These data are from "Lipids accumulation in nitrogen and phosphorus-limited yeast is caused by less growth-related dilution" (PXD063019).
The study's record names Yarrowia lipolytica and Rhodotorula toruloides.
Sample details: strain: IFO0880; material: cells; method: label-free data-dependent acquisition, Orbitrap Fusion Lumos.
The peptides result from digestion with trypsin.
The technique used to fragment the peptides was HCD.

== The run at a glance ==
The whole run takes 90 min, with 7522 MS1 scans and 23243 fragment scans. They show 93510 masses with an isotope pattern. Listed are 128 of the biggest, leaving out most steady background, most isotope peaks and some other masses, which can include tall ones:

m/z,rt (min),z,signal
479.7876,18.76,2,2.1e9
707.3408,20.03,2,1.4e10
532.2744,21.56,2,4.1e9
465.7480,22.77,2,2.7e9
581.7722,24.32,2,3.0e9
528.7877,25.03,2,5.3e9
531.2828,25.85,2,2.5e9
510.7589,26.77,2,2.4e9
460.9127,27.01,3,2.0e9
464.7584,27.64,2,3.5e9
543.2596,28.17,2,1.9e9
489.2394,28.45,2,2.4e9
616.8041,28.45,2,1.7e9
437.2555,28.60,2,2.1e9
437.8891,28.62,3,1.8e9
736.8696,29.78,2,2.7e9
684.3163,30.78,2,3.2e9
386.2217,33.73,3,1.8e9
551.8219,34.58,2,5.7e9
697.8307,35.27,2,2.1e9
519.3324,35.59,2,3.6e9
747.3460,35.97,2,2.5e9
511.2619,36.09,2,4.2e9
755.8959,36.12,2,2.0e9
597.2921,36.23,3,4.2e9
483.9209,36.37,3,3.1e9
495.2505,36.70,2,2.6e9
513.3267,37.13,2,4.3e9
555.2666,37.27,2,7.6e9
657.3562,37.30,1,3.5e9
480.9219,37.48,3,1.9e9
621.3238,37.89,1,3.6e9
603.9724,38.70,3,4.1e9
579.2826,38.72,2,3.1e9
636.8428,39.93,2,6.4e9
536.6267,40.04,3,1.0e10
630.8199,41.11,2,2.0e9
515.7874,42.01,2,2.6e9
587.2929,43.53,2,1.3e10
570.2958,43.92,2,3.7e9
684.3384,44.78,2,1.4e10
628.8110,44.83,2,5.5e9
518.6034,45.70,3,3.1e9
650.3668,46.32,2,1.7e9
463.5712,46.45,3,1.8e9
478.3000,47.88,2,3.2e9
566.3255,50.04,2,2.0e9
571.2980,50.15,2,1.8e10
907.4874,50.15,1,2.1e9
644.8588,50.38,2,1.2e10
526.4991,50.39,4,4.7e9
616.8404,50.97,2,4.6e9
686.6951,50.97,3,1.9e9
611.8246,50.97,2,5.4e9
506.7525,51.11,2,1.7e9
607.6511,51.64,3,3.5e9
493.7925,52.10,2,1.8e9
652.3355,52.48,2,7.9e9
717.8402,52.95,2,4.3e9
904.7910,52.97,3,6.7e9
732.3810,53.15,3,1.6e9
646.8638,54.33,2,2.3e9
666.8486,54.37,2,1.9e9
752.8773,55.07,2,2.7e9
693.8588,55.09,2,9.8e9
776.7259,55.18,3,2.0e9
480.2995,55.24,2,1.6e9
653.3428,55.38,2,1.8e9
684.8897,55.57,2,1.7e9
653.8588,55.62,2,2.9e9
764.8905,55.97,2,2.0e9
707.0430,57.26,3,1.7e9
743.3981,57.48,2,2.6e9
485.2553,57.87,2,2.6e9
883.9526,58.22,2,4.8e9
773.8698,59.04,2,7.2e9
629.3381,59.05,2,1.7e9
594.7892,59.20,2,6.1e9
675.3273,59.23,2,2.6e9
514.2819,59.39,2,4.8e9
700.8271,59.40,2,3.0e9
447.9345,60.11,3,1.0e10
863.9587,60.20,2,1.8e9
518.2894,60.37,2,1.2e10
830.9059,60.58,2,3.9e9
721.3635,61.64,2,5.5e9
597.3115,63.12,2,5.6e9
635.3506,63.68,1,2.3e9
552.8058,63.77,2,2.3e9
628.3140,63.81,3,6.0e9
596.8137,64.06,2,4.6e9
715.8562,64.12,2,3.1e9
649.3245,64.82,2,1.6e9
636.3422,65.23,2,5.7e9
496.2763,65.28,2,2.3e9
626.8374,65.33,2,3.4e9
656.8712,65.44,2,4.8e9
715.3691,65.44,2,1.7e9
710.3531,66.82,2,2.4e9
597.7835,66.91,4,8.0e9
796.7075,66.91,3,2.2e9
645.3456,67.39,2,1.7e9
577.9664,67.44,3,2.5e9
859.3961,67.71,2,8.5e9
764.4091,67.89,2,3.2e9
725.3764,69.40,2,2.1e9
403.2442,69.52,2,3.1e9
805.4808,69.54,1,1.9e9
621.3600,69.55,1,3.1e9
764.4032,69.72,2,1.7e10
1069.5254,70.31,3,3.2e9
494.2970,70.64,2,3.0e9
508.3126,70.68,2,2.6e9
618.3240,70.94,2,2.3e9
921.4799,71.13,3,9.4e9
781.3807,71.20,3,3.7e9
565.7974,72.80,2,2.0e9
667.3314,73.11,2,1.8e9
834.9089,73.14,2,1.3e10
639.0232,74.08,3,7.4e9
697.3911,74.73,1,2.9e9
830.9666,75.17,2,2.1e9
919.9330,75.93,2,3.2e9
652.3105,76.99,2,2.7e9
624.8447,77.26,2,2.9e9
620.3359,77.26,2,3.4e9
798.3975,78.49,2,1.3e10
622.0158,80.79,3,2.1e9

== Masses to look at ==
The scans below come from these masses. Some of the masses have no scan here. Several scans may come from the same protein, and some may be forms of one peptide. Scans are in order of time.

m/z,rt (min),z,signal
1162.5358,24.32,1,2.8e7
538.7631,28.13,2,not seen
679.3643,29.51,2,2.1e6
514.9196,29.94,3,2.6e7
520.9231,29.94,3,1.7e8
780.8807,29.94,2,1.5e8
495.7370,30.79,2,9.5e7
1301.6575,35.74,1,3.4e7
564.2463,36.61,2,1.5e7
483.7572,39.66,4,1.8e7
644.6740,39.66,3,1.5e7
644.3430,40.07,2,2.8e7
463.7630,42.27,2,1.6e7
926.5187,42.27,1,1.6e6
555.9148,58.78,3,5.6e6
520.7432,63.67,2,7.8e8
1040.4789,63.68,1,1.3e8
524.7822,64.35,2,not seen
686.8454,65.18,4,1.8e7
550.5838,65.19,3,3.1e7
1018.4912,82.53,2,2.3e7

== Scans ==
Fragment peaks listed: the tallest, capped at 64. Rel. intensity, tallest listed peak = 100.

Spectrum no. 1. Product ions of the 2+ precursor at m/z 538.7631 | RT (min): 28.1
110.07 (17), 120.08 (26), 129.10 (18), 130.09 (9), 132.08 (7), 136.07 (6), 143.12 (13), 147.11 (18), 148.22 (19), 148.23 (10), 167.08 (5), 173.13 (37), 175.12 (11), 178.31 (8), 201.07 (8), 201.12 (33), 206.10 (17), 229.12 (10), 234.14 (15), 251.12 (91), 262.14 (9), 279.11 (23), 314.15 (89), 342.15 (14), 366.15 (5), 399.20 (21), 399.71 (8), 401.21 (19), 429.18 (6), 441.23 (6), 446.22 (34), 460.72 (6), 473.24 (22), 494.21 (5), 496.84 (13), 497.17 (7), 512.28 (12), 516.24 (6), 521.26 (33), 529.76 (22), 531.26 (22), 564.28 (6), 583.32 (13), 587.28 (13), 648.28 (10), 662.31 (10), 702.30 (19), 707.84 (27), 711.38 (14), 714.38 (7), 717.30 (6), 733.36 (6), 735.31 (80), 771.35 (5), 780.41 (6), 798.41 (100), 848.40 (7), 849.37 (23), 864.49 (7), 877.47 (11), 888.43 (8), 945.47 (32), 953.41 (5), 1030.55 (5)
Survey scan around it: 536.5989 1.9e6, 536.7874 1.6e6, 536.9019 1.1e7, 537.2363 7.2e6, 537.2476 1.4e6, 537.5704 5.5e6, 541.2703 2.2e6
Candidate peptides:
1. MFSQALHDK 99%
Protein: BY PROTMAP: gi|472583373|gb|EMS21016.1| tubulin-specific chaperone E [Rhodosporidium toruloides NP11] gi|647401726|emb|CDR48081.1| RHTO0S16e00848g1_1 [Rhodosporidium toruloides] (FGENESH: predicted gene_2.292, A0A0K3C9D7)
Ion assignments: 798.41 [y7], 251.12 [a2], 945.47 [y8], 120.08 [immonium F], 279.11 [b2], 473.24 [y8 2+], 529.76 [prec-H2O 2+], 399.20 [y3], 129.10 [y1-H2O], 147.11 [y1], 110.07 [immonium H], 711.38 [y6], 583.32 [y5], 512.28 [y4], 130.09 [y1-NH3], 262.14 [y2], 399.71 [y7 2+], 780.41 [y7-H2O], 494.21 [b4], 366.15 [b3]

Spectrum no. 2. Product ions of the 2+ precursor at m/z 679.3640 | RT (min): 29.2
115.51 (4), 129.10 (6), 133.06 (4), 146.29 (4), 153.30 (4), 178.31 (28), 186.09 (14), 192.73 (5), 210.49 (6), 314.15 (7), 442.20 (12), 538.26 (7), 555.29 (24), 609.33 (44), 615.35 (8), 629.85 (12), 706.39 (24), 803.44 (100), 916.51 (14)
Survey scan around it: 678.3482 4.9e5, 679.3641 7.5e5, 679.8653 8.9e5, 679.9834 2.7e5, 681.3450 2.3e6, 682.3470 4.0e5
Candidate peptides:
1. ANQQLPPPPPGNK 99%
Protein: BY PROTMAP: gi|342319567|gb|EGU11514.1| Signal transducer [Rhodotorula glutinis ATCC 204091] (FGENESH: predicted gene_6.25, A0A0K3CF94)
Ion assignments: 803.44 [y8], 609.33 [y6], 706.39 [y7], 555.29 [b5], 186.09 [b2], 442.20 [b4], 538.26 [b5-NH3], 314.15 [b3], 129.10 [y1-H2O]

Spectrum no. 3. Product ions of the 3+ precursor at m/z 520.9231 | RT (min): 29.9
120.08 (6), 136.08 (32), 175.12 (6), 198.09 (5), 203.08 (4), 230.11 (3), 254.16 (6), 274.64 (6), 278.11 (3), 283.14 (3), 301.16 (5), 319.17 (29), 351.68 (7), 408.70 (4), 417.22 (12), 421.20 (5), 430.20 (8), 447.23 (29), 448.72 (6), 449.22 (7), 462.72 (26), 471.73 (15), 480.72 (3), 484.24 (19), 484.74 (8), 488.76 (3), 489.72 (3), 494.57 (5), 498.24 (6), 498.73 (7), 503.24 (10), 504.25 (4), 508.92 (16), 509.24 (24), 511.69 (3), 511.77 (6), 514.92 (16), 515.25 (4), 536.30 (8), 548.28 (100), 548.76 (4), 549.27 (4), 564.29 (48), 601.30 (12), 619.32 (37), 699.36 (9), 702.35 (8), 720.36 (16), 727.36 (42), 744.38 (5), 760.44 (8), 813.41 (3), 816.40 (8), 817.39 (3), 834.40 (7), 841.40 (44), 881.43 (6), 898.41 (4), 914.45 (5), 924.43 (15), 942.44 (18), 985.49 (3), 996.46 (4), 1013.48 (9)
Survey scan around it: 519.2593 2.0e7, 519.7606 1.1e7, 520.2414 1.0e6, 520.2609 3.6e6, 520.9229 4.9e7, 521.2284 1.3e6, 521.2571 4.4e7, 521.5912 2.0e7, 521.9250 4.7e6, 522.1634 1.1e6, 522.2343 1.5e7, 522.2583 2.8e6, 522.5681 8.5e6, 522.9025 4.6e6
Candidate peptides:
1. RPYFYNTATQGSR 99%
Protein: Peptidyl-prolyl cis-trans isomerase (AAT19DRAFT_16575, A0A2T0A3R7)
Ion assignments: 548.28 [y5], 564.29 [b4], 841.40 [b6], 727.36 [b5], 619.32 [y6], 136.08 [immonium Y], 447.23 [y4], 319.17 [y3], 462.72 [b7-H2O 2+], 942.44 [b7], 720.36 [y7], 514.92 [prec-H2O 3+], 924.43 [b7-H2O], 471.73 [b7 2+], 417.22 [b3], 601.30 [y6-H2O], 1013.48 [b8], 699.36 [a5], 536.30 [a4], 816.40 [y8-H2O], 430.20 [y4-NH3], 702.35 [y7-H2O], 834.40 [y8], 498.73 [b8-NH3 2+], 351.68 [y7-H2O 2+], 498.24 [b8-H2O 2+], 120.08 [immonium F], 254.16 [b2], 175.12 [y1], 274.64 [y5 2+], 421.20 [b6 2+], 914.45 [a7], 515.25 [prec-NH3 3+], 408.70 [y8-H2O 2+], 548.76 [b9-H2O 2+], 996.46 [b8-NH3], 278.11 [internal YN], 230.11 [internal TQ], 985.49 [a8], 817.39 [y8-NH3], 813.41 [a6]

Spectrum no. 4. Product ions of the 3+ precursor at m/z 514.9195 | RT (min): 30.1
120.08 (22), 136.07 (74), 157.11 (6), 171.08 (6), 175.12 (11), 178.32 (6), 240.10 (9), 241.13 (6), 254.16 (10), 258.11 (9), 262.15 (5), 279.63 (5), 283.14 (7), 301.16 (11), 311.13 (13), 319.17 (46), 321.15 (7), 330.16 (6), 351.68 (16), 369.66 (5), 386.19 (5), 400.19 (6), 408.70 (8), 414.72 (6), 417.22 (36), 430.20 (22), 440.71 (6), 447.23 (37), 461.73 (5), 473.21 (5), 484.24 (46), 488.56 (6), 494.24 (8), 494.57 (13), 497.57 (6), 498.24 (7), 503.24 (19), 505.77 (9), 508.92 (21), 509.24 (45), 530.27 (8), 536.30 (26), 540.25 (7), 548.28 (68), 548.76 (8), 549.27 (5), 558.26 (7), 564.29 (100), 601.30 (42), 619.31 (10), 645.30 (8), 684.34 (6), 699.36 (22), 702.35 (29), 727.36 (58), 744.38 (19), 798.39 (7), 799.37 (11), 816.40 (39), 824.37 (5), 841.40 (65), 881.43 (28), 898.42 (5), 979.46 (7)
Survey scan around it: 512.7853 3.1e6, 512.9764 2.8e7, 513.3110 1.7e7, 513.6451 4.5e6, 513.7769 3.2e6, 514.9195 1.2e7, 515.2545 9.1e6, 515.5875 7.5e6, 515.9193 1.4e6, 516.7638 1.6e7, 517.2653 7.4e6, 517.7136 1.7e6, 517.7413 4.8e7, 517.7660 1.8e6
Relative to scan 3, this peptide measures about 18.01 Da lighter. The peaks in common include scan 3's b4, b5, b6, y1, y3, y4, y5 and y6. Shifted by that mass: that scan's y7 to 702.35, y8 to 816.40.
Candidate peptides:
1. RPYFYNT[-18.0106]ATQGSR 80%
Protein: Peptidyl-prolyl cis-trans isomerase (AAT19DRAFT_16575, A0A2T0A3R7), if the peptide is right
Ion assignments: 564.29 [b4], 136.07 [immonium Y], 548.28 [y5], 841.40 [b6], 727.36 [b5], 319.17 [y3], 509.24 [prec-NH3 3+], 601.30 [y6-H2O], 816.40 [y8], 447.23 [y4], 417.22 [b3], 702.35 [y7], 536.30 [a4], 699.36 [a5], 430.20 [y4-NH3], 120.08 [immonium F], 508.92 [prec-H2O 3+], 351.68 [y7 2+], 175.12 [y1], 301.16 [y6-H2O 2+], 799.37 [y8-NH3], 254.16 [b2], 619.31 [y6], 408.70 [y8 2+], 548.76 [b9 2+], 530.27 [y5-H2O], 645.30 [y11 2+], 498.24 [b8 2+], 979.46 [y9], 540.25 [b9-NH3 2+], 798.39 [y8-H2O], 157.11 [y1-H2O], 400.19 [y8-NH3 2+], 684.34 [y7-H2O], 824.37 [b6-NH3], 262.15 [y2]

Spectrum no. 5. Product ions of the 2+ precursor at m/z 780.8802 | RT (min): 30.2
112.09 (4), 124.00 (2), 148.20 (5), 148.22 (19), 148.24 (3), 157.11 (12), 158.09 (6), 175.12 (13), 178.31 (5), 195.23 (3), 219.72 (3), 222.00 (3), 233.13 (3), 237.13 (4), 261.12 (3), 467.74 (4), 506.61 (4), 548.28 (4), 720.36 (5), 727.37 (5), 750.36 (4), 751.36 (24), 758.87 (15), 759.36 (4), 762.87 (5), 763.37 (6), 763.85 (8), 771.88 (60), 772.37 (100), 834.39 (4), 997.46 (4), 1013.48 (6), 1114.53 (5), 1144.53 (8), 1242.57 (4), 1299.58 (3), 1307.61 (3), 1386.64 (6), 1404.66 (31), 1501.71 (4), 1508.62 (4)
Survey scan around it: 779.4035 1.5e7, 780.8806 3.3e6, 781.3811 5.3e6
Same neutral mass as scan 3, at another charge and at about the same time. Shared peaks include scan 3's b5, b8, y1, y5, y7 and y8.
Candidate peptides:
1. RPYFYNTATQGSR 99%
Protein: Peptidyl-prolyl cis-trans isomerase (AAT19DRAFT_16575, A0A2T0A3R7)
Ion assignments: 772.37 [prec-NH3 2+], 771.88 [prec-H2O 2+], 1404.66 [y12], 175.12 [y1], 157.11 [y1-H2O], 1144.53 [y10], 1386.64 [b12], 158.09 [y1-NH3], 1013.48 [b8], 727.37 [b5], 1114.53 [b9], 720.36 [y7], 1242.57 [b10], 834.39 [y8], 237.13 [b2-NH3], 997.46 [y9], 112.09 [immonium R-NH3], 548.28 [y5], 1307.61 [y11], 233.13 [internal PY-CO], 261.12 [internal PY]

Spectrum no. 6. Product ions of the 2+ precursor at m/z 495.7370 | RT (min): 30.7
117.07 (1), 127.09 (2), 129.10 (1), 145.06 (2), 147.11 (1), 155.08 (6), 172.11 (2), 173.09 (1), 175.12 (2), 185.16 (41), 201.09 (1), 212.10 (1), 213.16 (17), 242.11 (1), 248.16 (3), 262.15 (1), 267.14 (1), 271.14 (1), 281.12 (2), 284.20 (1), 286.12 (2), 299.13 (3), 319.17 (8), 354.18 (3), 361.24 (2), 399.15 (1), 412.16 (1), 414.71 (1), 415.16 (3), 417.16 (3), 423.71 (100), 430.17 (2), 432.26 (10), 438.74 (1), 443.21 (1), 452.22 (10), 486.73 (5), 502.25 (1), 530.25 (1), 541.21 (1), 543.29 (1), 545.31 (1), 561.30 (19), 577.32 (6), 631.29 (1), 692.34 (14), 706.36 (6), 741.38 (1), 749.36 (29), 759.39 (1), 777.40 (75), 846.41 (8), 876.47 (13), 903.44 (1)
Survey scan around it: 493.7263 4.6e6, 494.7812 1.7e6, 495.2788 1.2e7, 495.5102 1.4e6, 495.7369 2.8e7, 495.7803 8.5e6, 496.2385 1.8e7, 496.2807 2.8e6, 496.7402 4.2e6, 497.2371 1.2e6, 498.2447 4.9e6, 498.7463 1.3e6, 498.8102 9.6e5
Candidate peptides:
1. SGPGMELGSR 99%
Protein: Arylamine N-acetyltransferase 1 (FGENESH: predicted gene_7.304, A0A0K3CGG6)
Ion assignments: 423.71 [y8 2+], 749.36 [y7], 561.30 [y5], 692.34 [y6], 432.26 [y4], 452.22 [y9 2+], 846.41 [y8], 319.17 [y3], 155.08 [internal GP], 486.73 [prec-H2O 2+], 299.13 [b4], 415.16 [internal PGME], 430.17 [b5], 145.06 [b2], 127.09 [internal GP-CO], 175.12 [y1], 281.12 [b4-H2O], 286.12 [internal PGM], 412.16 [b5-H2O], 541.21 [b6-H2O], 117.07 [a2], 414.71 [y8-H2O 2+], 271.14 [a4], 543.29 [y5-H2O], 443.21 [y9-H2O 2+], 903.44 [y9], 242.11 [b3], 212.10 [internal GPG], 262.15 [y2]
Apparently also in the isolation window: IVAESEITK, 2+, precursor 495.28. Ions: 147.11 [y1], 213.16 [b2], 248.16 [y2], 284.20 [b3], 361.24 [y3], 577.32 [y5], 706.36 [y6], 777.40 [y7], 876.47 [y8]

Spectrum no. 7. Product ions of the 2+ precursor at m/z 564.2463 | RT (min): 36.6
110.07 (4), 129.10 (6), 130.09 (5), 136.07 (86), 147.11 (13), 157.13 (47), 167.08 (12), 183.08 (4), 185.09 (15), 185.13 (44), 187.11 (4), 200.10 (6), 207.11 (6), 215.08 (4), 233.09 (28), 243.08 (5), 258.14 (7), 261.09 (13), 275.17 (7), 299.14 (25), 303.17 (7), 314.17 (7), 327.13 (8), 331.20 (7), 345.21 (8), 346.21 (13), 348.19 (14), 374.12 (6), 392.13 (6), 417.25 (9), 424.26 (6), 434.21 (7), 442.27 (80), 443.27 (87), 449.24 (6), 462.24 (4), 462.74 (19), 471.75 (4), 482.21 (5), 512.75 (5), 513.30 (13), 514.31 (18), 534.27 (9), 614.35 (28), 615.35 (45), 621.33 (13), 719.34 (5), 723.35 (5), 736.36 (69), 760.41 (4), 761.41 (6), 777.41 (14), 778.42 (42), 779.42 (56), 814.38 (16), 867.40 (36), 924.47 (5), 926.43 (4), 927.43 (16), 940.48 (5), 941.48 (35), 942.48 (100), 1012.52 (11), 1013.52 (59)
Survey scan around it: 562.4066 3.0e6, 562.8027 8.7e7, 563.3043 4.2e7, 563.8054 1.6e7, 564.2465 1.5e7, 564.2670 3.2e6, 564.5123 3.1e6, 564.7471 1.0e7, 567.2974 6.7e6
Candidate peptides:
1. EMMDGFAAQK 99%
Protein: XAP5, circadian clock regulator-domain containing protein (AAT19DRAFT_16033, A0A2T0A5N5)
Ion assignments: 736.36 [y7], 867.40 [y8], 233.09 [a2], 147.11 [y1], 346.21 [y3], 621.33 [y6], 261.09 [b2], 417.25 [y4], 434.21 [y8 2+], 275.17 [y2], 258.14 [y2-NH3], 129.10 [y1-H2O], 392.13 [b3], 374.12 [b3-H2O], 130.09 [y1-NH3], 243.08 [b2-H2O], 719.34 [y7-NH3]
Apparently also in the isolation window: IAYYTAPPTK, 2+, precursor 562.80. Ions: 185.13 [b2], 345.21 [y3], 348.19 [b3], 442.27 [y4], 513.30 [y5], 614.35 [y6], 777.41 [y7], 940.48 [y8]

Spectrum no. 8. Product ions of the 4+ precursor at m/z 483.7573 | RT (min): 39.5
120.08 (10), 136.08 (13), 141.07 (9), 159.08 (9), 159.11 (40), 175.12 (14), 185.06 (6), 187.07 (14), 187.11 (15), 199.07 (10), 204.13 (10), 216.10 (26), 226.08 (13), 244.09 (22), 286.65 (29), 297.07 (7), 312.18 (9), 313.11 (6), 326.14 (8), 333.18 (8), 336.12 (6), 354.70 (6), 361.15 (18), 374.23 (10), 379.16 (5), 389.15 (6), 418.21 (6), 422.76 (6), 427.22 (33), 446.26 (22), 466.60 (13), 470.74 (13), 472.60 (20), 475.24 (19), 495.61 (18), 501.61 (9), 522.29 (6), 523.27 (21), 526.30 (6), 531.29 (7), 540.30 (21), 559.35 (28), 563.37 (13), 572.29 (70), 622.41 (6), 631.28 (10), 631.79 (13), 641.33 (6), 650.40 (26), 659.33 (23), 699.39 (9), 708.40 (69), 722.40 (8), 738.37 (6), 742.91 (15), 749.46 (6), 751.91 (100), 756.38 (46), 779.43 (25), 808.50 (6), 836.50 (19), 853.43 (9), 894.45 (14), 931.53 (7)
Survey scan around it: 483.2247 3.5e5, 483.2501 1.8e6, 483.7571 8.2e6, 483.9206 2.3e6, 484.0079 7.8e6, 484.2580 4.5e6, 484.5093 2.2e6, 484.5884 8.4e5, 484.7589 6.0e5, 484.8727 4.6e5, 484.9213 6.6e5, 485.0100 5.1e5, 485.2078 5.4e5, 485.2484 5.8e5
Candidate peptides:
1. NESVSPVRPLPPSPYHR 99%
Protein: BY PROTMAP: gi|342319567|gb|EGU11514.1| Signal transducer [Rhodotorula glutinis ATCC 204091] (FGENESH: predicted gene_6.25, A0A0K3CF94)
Ion assignments: 751.91 [y13 2+], 572.29 [y4], 708.40 [y12 2+], 756.38 [y6], 159.11 [internal SV-CO], 427.22 [y7 2+], 286.65 [y4 2+], 216.10 [a2], 659.33 [y5], 244.09 [b2], 540.30 [b10 2+], 472.60 [y12 3+], 475.24 [y3], 742.91 [y13-H2O 2+], 187.11 [internal SV], 175.12 [y1], 226.08 [b2-H2O], 563.37 [internal PVRPL], 136.08 [immonium Y], 312.18 [y2], 853.43 [y7], 501.61 [y13 3+], 699.39 [y12-H2O 2+], 531.29 [b10-H2O 2+], 418.21 [y7-H2O 2+], 313.11 [b3-H2O], 738.37 [y6-H2O]
Apparently also in the isolation window: ADGYILEGK, 2+, precursor 483.25. Ions: 187.07 [b2], 204.13 [y2], 333.18 [y3], 446.26 [y4], 559.35 [y5], 722.40 [y6], 779.43 [y7], 894.45 [y8]

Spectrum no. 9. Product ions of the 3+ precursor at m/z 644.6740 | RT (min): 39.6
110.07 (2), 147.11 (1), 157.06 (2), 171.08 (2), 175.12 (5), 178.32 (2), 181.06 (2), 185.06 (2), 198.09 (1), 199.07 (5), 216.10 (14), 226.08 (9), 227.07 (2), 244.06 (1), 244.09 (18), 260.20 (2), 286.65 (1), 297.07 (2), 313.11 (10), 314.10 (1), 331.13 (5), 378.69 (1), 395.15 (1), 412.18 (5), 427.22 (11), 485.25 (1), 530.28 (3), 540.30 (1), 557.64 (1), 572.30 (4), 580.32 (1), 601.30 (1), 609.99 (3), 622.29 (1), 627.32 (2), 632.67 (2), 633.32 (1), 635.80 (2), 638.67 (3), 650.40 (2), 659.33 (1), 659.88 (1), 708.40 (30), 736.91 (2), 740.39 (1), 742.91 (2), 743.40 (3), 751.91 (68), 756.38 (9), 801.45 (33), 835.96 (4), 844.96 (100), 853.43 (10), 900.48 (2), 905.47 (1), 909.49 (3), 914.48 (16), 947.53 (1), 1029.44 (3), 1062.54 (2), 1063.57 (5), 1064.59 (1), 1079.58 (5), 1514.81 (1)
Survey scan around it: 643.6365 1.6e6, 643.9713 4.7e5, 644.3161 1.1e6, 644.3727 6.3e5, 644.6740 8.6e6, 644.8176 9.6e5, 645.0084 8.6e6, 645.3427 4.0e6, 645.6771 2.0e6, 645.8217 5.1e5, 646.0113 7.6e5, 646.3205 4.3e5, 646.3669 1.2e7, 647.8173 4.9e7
The same neutral mass as scan 8, at another charge and at about the same time. The peaks in common include that scan's y4, y4 2+, y5, y6, y7, y7 2+, y12 2+ and y13 2+.
Candidate peptides:
1. NESVSPVRPLPPSPYHR 99%
Protein: BY PROTMAP: gi|342319567|gb|EGU11514.1| Signal transducer [Rhodotorula glutinis ATCC 204091] (FGENESH: predicted gene_6.25, A0A0K3CF94)
Ion assignments: 844.96 [y15 2+], 751.91 [y13 2+], 801.45 [y14 2+], 708.40 [y12 2+], 244.09 [b2], 216.10 [a2], 427.22 [y7 2+], 313.11 [b3-H2O], 853.43 [y7], 756.38 [y6], 226.08 [b2-H2O], 1079.58 [b10], 412.18 [b4-H2O], 331.13 [b3], 1063.57 [y9], 175.12 [y1], 835.96 [y15-H2O 2+], 572.30 [y4], 743.40 [y13-NH3 2+], 909.49 [y16 2+], 638.67 [prec-H2O 3+], 227.07 [b2-NH3], 742.91 [y13-H2O 2+], 110.07 [immonium H], 900.48 [y16-H2O 2+], 659.33 [y5], 314.10 [b3-NH3], 659.88 [y11 2+], 378.69 [y6 2+], 286.65 [y4 2+], 540.30 [b10 2+]

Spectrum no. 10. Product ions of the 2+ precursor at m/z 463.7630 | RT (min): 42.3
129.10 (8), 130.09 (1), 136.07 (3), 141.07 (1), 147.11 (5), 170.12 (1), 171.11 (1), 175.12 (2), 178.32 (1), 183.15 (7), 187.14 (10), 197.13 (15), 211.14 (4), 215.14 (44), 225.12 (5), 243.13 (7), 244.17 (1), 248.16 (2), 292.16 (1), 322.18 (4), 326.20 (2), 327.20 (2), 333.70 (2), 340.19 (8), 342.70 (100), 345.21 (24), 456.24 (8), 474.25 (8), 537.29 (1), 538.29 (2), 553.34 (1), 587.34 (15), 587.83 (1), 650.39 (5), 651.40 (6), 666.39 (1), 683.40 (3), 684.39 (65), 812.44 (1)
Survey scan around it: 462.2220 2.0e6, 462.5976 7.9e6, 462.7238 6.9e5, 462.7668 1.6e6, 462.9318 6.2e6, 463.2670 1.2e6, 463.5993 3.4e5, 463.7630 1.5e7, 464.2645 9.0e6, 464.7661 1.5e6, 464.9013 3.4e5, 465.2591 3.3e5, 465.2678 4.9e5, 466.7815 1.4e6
Candidate peptides:
1. ELPLEPTK 99%
Protein: Uncharacterized protein (FGENESH: predicted gene_2.436, A0A0K3CE06)
Ion assignments: 342.70 [y6 2+], 684.39 [y6], 215.14 [a2], 345.21 [y3], 587.34 [y5], 474.25 [y4], 340.19 [b3], 129.10 [y1-H2O], 456.24 [y4-H2O], 243.13 [b2], 183.15 [internal LP-CO], 225.12 [b2-H2O], 147.11 [y1], 211.14 [internal LP], 322.18 [b3-H2O], 327.20 [y3-H2O], 538.29 [internal PLEPT], 248.16 [y2], 333.70 [y6-H2O 2+], 130.09 [y1-NH3], 666.39 [y6-H2O]

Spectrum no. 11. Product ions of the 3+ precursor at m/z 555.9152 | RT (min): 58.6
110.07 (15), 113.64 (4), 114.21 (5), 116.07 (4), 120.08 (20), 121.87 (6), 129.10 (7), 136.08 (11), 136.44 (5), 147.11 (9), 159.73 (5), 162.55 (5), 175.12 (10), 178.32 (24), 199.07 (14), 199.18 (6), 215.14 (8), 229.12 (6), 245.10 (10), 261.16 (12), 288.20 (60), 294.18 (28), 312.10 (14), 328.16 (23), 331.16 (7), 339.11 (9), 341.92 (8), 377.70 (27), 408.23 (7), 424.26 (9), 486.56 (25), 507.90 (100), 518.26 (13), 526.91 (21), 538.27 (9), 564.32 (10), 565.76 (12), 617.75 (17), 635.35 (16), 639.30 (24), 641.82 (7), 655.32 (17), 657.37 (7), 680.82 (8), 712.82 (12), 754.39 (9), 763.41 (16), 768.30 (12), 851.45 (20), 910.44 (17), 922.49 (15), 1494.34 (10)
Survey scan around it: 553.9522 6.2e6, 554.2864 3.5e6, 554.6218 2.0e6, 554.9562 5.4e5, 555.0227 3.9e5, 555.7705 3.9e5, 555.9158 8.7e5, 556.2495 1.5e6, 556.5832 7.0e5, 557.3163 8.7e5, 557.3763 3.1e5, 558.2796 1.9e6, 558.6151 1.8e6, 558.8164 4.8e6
Candidate peptides:
1. SGPM[+15.9949]FNFDVHDDIR 99%
Protein: XAP5, circadian clock regulator-domain containing protein (AAT19DRAFT_16033, A0A2T0A5N5)
Ion assignments: 507.90 [y12 3+], 288.20 [y2], 377.70 [y6 2+], 639.30 [y10 2+], 328.16 [y5 2+], 526.91 [y13 3+], 120.08 [immonium F], 655.32 [y5], 110.07 [immonium H], 518.26 [y4], 565.76 [y9 2+], 768.30 [internal PM[+15.9949]FNFD], 712.82 [y11 2+], 175.12 [y1], 754.39 [y6], 680.82 [y11-CH4SO 2+]

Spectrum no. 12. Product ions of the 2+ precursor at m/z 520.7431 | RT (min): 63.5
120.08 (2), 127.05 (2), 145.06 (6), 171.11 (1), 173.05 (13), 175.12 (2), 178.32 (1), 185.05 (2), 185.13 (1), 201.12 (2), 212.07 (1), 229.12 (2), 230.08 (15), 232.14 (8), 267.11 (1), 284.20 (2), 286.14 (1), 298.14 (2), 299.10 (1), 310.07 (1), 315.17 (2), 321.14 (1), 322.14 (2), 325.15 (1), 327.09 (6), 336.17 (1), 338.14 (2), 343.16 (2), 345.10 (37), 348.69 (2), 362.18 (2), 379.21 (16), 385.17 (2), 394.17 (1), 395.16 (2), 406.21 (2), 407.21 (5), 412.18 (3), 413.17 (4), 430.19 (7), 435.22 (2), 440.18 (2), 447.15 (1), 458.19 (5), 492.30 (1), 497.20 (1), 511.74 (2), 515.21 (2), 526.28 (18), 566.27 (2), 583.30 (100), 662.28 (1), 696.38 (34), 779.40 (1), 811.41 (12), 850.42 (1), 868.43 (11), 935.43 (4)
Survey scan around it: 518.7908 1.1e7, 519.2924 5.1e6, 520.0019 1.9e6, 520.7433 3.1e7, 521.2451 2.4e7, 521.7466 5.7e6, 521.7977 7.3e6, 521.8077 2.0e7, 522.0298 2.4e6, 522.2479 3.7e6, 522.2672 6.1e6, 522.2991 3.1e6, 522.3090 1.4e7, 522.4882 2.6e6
Candidate peptides:
1. DGGDLGFFGR 99%
Protein: Peptidyl-prolyl cis-trans isomerase (AAT19DRAFT_16575, A0A2T0A3R7)
Ion assignments: 583.30 [y5], 345.10 [b4], 696.38 [y6], 526.28 [y4], 379.21 [y3], 230.08 [b3], 173.05 [b2], 811.41 [y7], 868.43 [y8], 232.14 [y2], 430.19 [a5], 145.06 [a2], 327.09 [b4-H2O], 458.19 [b5], 175.12 [y1], 120.08 [immonium F], 515.21 [b6], 201.12 [internal DL-CO], 511.74 [prec-H2O 2+], 362.18 [y3-NH3], 440.18 [b5-H2O], 348.69 [y6 2+], 229.12 [internal DL], 406.21 [y7 2+], 566.27 [y5-NH3], 343.16 [internal GGDL], 212.07 [b3-H2O], 171.11 [internal LG], 497.20 [b6-H2O], 850.42 [y8-H2O], 662.28 [b7], 286.14 [internal GDL]

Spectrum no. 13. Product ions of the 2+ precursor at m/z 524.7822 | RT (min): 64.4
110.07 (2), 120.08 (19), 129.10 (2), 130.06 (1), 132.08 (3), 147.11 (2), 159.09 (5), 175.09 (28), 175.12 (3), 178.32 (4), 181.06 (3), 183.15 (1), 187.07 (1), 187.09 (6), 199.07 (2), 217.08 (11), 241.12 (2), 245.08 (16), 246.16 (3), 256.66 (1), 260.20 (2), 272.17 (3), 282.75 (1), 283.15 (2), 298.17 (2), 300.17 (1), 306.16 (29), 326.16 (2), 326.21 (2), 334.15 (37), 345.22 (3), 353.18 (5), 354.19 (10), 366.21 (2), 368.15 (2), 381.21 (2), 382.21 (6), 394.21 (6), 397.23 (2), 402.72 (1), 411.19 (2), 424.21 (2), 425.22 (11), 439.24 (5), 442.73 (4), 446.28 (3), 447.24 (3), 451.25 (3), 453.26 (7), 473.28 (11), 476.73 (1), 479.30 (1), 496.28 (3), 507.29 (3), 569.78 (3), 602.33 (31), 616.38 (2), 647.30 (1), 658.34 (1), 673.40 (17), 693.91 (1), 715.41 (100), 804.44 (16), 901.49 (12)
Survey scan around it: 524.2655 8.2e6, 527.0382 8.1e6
Candidate peptides:
1. FWLEQVAR 85%
2. FWIEQVAR 10%
Mass alone cannot separate the I and L versions.
Protein: BY PROTMAP: gi|472583373|gb|EMS21016.1| tubulin-specific chaperone E [Rhodosporidium toruloides NP11] gi|647401726|emb|CDR48081.1| RHTO0S16e00848g1_1 [Rhodosporidium toruloides] (FGENESH: predicted gene_2.292, A0A0K3C9D7)
Ion assignments (first sequence): 715.41 [y6], 334.15 [b2], 602.33 [y5], 306.16 [a2], 120.08 [immonium F], 901.49 [y7], 473.28 [y4], 159.09 [immonium W], 442.73 [y7-NH3 2+], 451.25 [y7 2+], 345.22 [y3], 246.16 [y2], 175.12 [y1], 447.24 [b3]

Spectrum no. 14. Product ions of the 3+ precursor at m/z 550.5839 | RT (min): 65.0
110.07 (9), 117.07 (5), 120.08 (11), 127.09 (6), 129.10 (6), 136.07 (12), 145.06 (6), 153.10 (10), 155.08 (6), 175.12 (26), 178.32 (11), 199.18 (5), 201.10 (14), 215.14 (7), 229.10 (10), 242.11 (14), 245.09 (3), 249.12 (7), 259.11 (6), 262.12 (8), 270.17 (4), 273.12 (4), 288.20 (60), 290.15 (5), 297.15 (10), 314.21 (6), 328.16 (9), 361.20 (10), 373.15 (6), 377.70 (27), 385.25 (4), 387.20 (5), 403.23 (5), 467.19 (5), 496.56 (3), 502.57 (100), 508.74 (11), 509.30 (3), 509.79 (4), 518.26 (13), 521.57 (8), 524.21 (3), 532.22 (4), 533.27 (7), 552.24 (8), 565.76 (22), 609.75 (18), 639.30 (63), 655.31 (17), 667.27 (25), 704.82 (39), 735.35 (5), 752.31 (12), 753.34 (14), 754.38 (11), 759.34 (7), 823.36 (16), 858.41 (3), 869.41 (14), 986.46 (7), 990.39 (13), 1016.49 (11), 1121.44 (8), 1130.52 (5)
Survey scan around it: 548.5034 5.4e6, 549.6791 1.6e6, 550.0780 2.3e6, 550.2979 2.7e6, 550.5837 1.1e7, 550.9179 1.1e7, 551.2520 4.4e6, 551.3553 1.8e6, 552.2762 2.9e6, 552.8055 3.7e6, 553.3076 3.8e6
Against scan 11, the neutral mass is about 15.99 Da lighter. Shared peaks include that scan's y2, y4, y5, y5 2+, y6, y6 2+, y9 2+ and y10 2+. Shifted by that mass, divided by the ion's charge: that scan's y11 2+ to 704.82, y12 3+ to 502.57, y13 3+ to 521.57.
Candidate peptides:
1. SGPMFNFDVHDDIR 99%
Protein: XAP5, circadian clock regulator-domain containing protein (AAT19DRAFT_16033, A0A2T0A5N5)
Ion assignments: 502.57 [y12 3+], 639.30 [y10 2+], 288.20 [y2], 704.82 [y11 2+], 377.70 [y6 2+], 175.12 [y1], 565.76 [y9 2+], 655.31 [y5], 753.34 [y12 2+], 242.11 [b3], 869.41 [y7], 201.10 [internal PM-CO], 518.26 [y4], 752.31 [internal PMFNFD], 754.38 [y6], 120.08 [immonium F], 1016.49 [y8], 508.74 [y8 2+], 229.10 [internal PM], 328.16 [y5 2+], 110.07 [immonium H], 521.57 [y13 3+], 262.12 [internal FN], 145.06 [b2], 155.08 [internal GP], 373.15 [b4], 127.09 [internal GP-CO], 117.07 [a2], 1130.52 [y9], 403.23 [y3], 467.19 [internal DVHD], 524.21 [internal FNFD]

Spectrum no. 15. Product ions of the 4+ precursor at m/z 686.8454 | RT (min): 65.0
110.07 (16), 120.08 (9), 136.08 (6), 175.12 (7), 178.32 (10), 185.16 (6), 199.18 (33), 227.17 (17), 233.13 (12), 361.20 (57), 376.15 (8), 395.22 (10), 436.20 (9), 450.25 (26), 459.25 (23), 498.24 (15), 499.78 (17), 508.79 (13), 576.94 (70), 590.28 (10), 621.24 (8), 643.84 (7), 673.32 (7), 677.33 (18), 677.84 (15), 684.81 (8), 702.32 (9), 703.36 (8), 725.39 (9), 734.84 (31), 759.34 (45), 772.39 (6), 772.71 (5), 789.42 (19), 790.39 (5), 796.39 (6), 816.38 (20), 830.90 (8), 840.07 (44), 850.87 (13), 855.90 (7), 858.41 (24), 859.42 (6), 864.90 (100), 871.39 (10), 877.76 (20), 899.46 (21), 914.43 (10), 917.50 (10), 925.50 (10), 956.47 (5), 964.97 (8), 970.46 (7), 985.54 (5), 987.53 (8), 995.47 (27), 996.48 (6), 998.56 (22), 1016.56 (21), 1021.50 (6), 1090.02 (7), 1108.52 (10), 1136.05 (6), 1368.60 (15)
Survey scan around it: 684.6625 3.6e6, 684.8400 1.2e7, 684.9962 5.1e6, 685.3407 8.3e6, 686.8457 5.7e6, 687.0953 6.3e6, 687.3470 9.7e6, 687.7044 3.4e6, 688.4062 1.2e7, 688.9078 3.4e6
Candidate peptides:
1. ILMAHHLTVPYDSSAIHVGPEDWR 99%
Protein: Arylamine N-acetyltransferase 1 (FGENESH: predicted gene_7.304, A0A0K3CGG6)
Ion assignments: 864.90 [y15 2+], 576.94 [y15 3+], 361.20 [y2], 759.34 [y6], 840.07 [y22 3+], 199.18 [a2], 734.84 [y13 2+], 995.47 [y8], 450.25 [b8-H2O 2+], 858.41 [y7], 459.25 [b8 2+], 998.56 [b9-H2O], 1016.56 [b9], 816.38 [y14 2+], 877.76 [y23 3+], 677.33 [y12 2+], 227.17 [b2], 499.78 [b9-H2O 2+], 110.07 [immonium H], 498.24 [y8 2+], 508.79 [b9 2+], 917.50 [b8], 914.43 [y16 2+], 702.32 [y5], 703.36 [b6], 964.97 [y17 2+], 376.15 [internal PYD], 621.24 [internal PYDSSA], 1090.02 [y19 2+], 175.12 [y1], 855.90 [y15-H2O 2+], 136.08 [immonium Y], 1021.50 [y18 2+], 796.39 [y21 3+], 772.71 [y20 3+]

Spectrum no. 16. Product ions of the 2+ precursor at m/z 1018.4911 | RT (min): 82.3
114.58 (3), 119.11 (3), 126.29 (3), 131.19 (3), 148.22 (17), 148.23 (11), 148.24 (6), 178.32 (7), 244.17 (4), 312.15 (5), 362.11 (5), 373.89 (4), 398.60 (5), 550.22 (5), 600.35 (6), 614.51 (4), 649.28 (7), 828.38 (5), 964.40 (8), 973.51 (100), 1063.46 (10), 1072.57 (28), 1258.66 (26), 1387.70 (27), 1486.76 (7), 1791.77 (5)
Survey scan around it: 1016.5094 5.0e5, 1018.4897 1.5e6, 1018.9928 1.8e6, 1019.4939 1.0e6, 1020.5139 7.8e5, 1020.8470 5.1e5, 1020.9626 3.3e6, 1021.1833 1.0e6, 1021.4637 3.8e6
Candidate peptides:
1. GVDYDVEWVPFETQPVR 90%
Protein: Arylamine N-acetyltransferase 1 (FGENESH: predicted gene_7.304, A0A0K3CGG6)
Ion assignments: 973.51 [y8], 1072.57 [y9], 1387.70 [y11], 1258.66 [y10], 1063.46 [b9], 964.40 [b8], 649.28 [b6], 1486.76 [y12], 600.35 [y5], 550.22 [b5]

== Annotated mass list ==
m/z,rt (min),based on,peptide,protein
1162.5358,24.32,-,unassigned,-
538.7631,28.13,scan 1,MFSQALHDK,BY PROTMAP: gi|472583373|gb|EMS21016.1| tubulin-specific chaperone E [Rhodosporidium toruloides NP11] gi|647401726|emb|CDR48081.1| RHTO0S16e00848g1_1 [Rhodosporidium toruloides] (A0A0K3C9D7)
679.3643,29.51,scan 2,ANQQLPPPPPGNK,BY PROTMAP: gi|342319567|gb|EGU11514.1| Signal transducer [Rhodotorula glutinis ATCC 204091] (A0A0K3CF94)
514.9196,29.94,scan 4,RPYFYNT[-18.0106]ATQGSR (uncertain),"Peptidyl-prolyl cis-trans isomerase (A0A2T0A3R7), if the peptide is right"
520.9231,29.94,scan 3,RPYFYNTATQGSR,Peptidyl-prolyl cis-trans isomerase (A0A2T0A3R7)
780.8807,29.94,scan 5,RPYFYNTATQGSR,Peptidyl-prolyl cis-trans isomerase (A0A2T0A3R7)
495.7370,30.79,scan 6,SGPGMELGSR,Arylamine N-acetyltransferase 1 (A0A0K3CGG6)
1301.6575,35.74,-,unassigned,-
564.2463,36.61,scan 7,EMMDGFAAQK,"XAP5, circadian clock regulator-domain containing protein (A0A2T0A5N5)"
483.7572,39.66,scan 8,NESVSPVRPLPPSPYHR,BY PROTMAP: gi|342319567|gb|EGU11514.1| Signal transducer [Rhodotorula glutinis ATCC 204091] (A0A0K3CF94)
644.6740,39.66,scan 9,NESVSPVRPLPPSPYHR,BY PROTMAP: gi|342319567|gb|EGU11514.1| Signal transducer [Rhodotorula glutinis ATCC 204091] (A0A0K3CF94)
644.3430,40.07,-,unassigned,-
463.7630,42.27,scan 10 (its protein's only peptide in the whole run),ELPLEPTK,Uncharacterized protein (A0A0K3CE06) (rests on one peptide)
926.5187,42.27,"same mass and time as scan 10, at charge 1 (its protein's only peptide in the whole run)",ELPLEPTK,Uncharacterized protein (A0A0K3CE06) (rests on one peptide)
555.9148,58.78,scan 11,SGPM[+15.9949]FNFDVHDDIR,"XAP5, circadian clock regulator-domain containing protein (A0A2T0A5N5)"
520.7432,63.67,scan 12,DGGDLGFFGR,Peptidyl-prolyl cis-trans isomerase (A0A2T0A3R7)
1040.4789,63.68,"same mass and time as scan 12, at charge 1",DGGDLGFFGR,Peptidyl-prolyl cis-trans isomerase (A0A2T0A3R7)
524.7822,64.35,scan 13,FWLEQVAR,BY PROTMAP: gi|472583373|gb|EMS21016.1| tubulin-specific chaperone E [Rhodosporidium toruloides NP11] gi|647401726|emb|CDR48081.1| RHTO0S16e00848g1_1 [Rhodosporidium toruloides] (A0A0K3C9D7)
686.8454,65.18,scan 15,ILMAHHLTVPYDSSAIHVGPEDWR,Arylamine N-acetyltransferase 1 (A0A0K3CGG6)
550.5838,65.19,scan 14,SGPMFNFDVHDDIR,"XAP5, circadian clock regulator-domain containing protein (A0A2T0A5N5)"
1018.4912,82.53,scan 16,GVDYDVEWVPFETQPVR,Arylamine N-acetyltransferase 1 (A0A0K3CGG6)

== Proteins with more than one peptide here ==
- Scans 1 and 13: 2 peptides of BY PROTMAP: gi|472583373|gb|EMS21016.1| tubulin-specific chaperone E [Rhodosporidium toruloides NP11] gi|647401726|emb|CDR48081.1| RHTO0S16e00848g1_1 [Rhodosporidium toruloides] (FGENESH: predicted gene_2.292, A0A0K3C9D7). These scans cover residues 95-103 and 468-475 of its 624 residues.
- Scans 2, 8 and 9: 2 peptides of BY PROTMAP: gi|342319567|gb|EGU11514.1| Signal transducer [Rhodotorula glutinis ATCC 204091] (FGENESH: predicted gene_6.25, A0A0K3CF94). These scans cover residues 827-843 and 1460-1472 of its 1758 residues.
- Scans 3, 5 and 12: 2 peptides of Peptidyl-prolyl cis-trans isomerase (AAT19DRAFT_16575, A0A2T0A3R7). These scans cover residues 18-30 and 139-148 of its 184 residues. Scan 4 may belong here too.
- Scans 6, 15 and 16: 3 peptides of Arylamine N-acetyltransferase 1 (FGENESH: predicted gene_7.304, A0A0K3CGG6). These scans cover residues 54-77, 87-96 and 329-345 of its 357 residues.
- Scans 7, 11 and 14: 2 peptides of XAP5, circadian clock regulator-domain containing protein (AAT19DRAFT_16033, A0A2T0A5N5). These scans cover residues 18-27 and 260-273 of its 325 residues.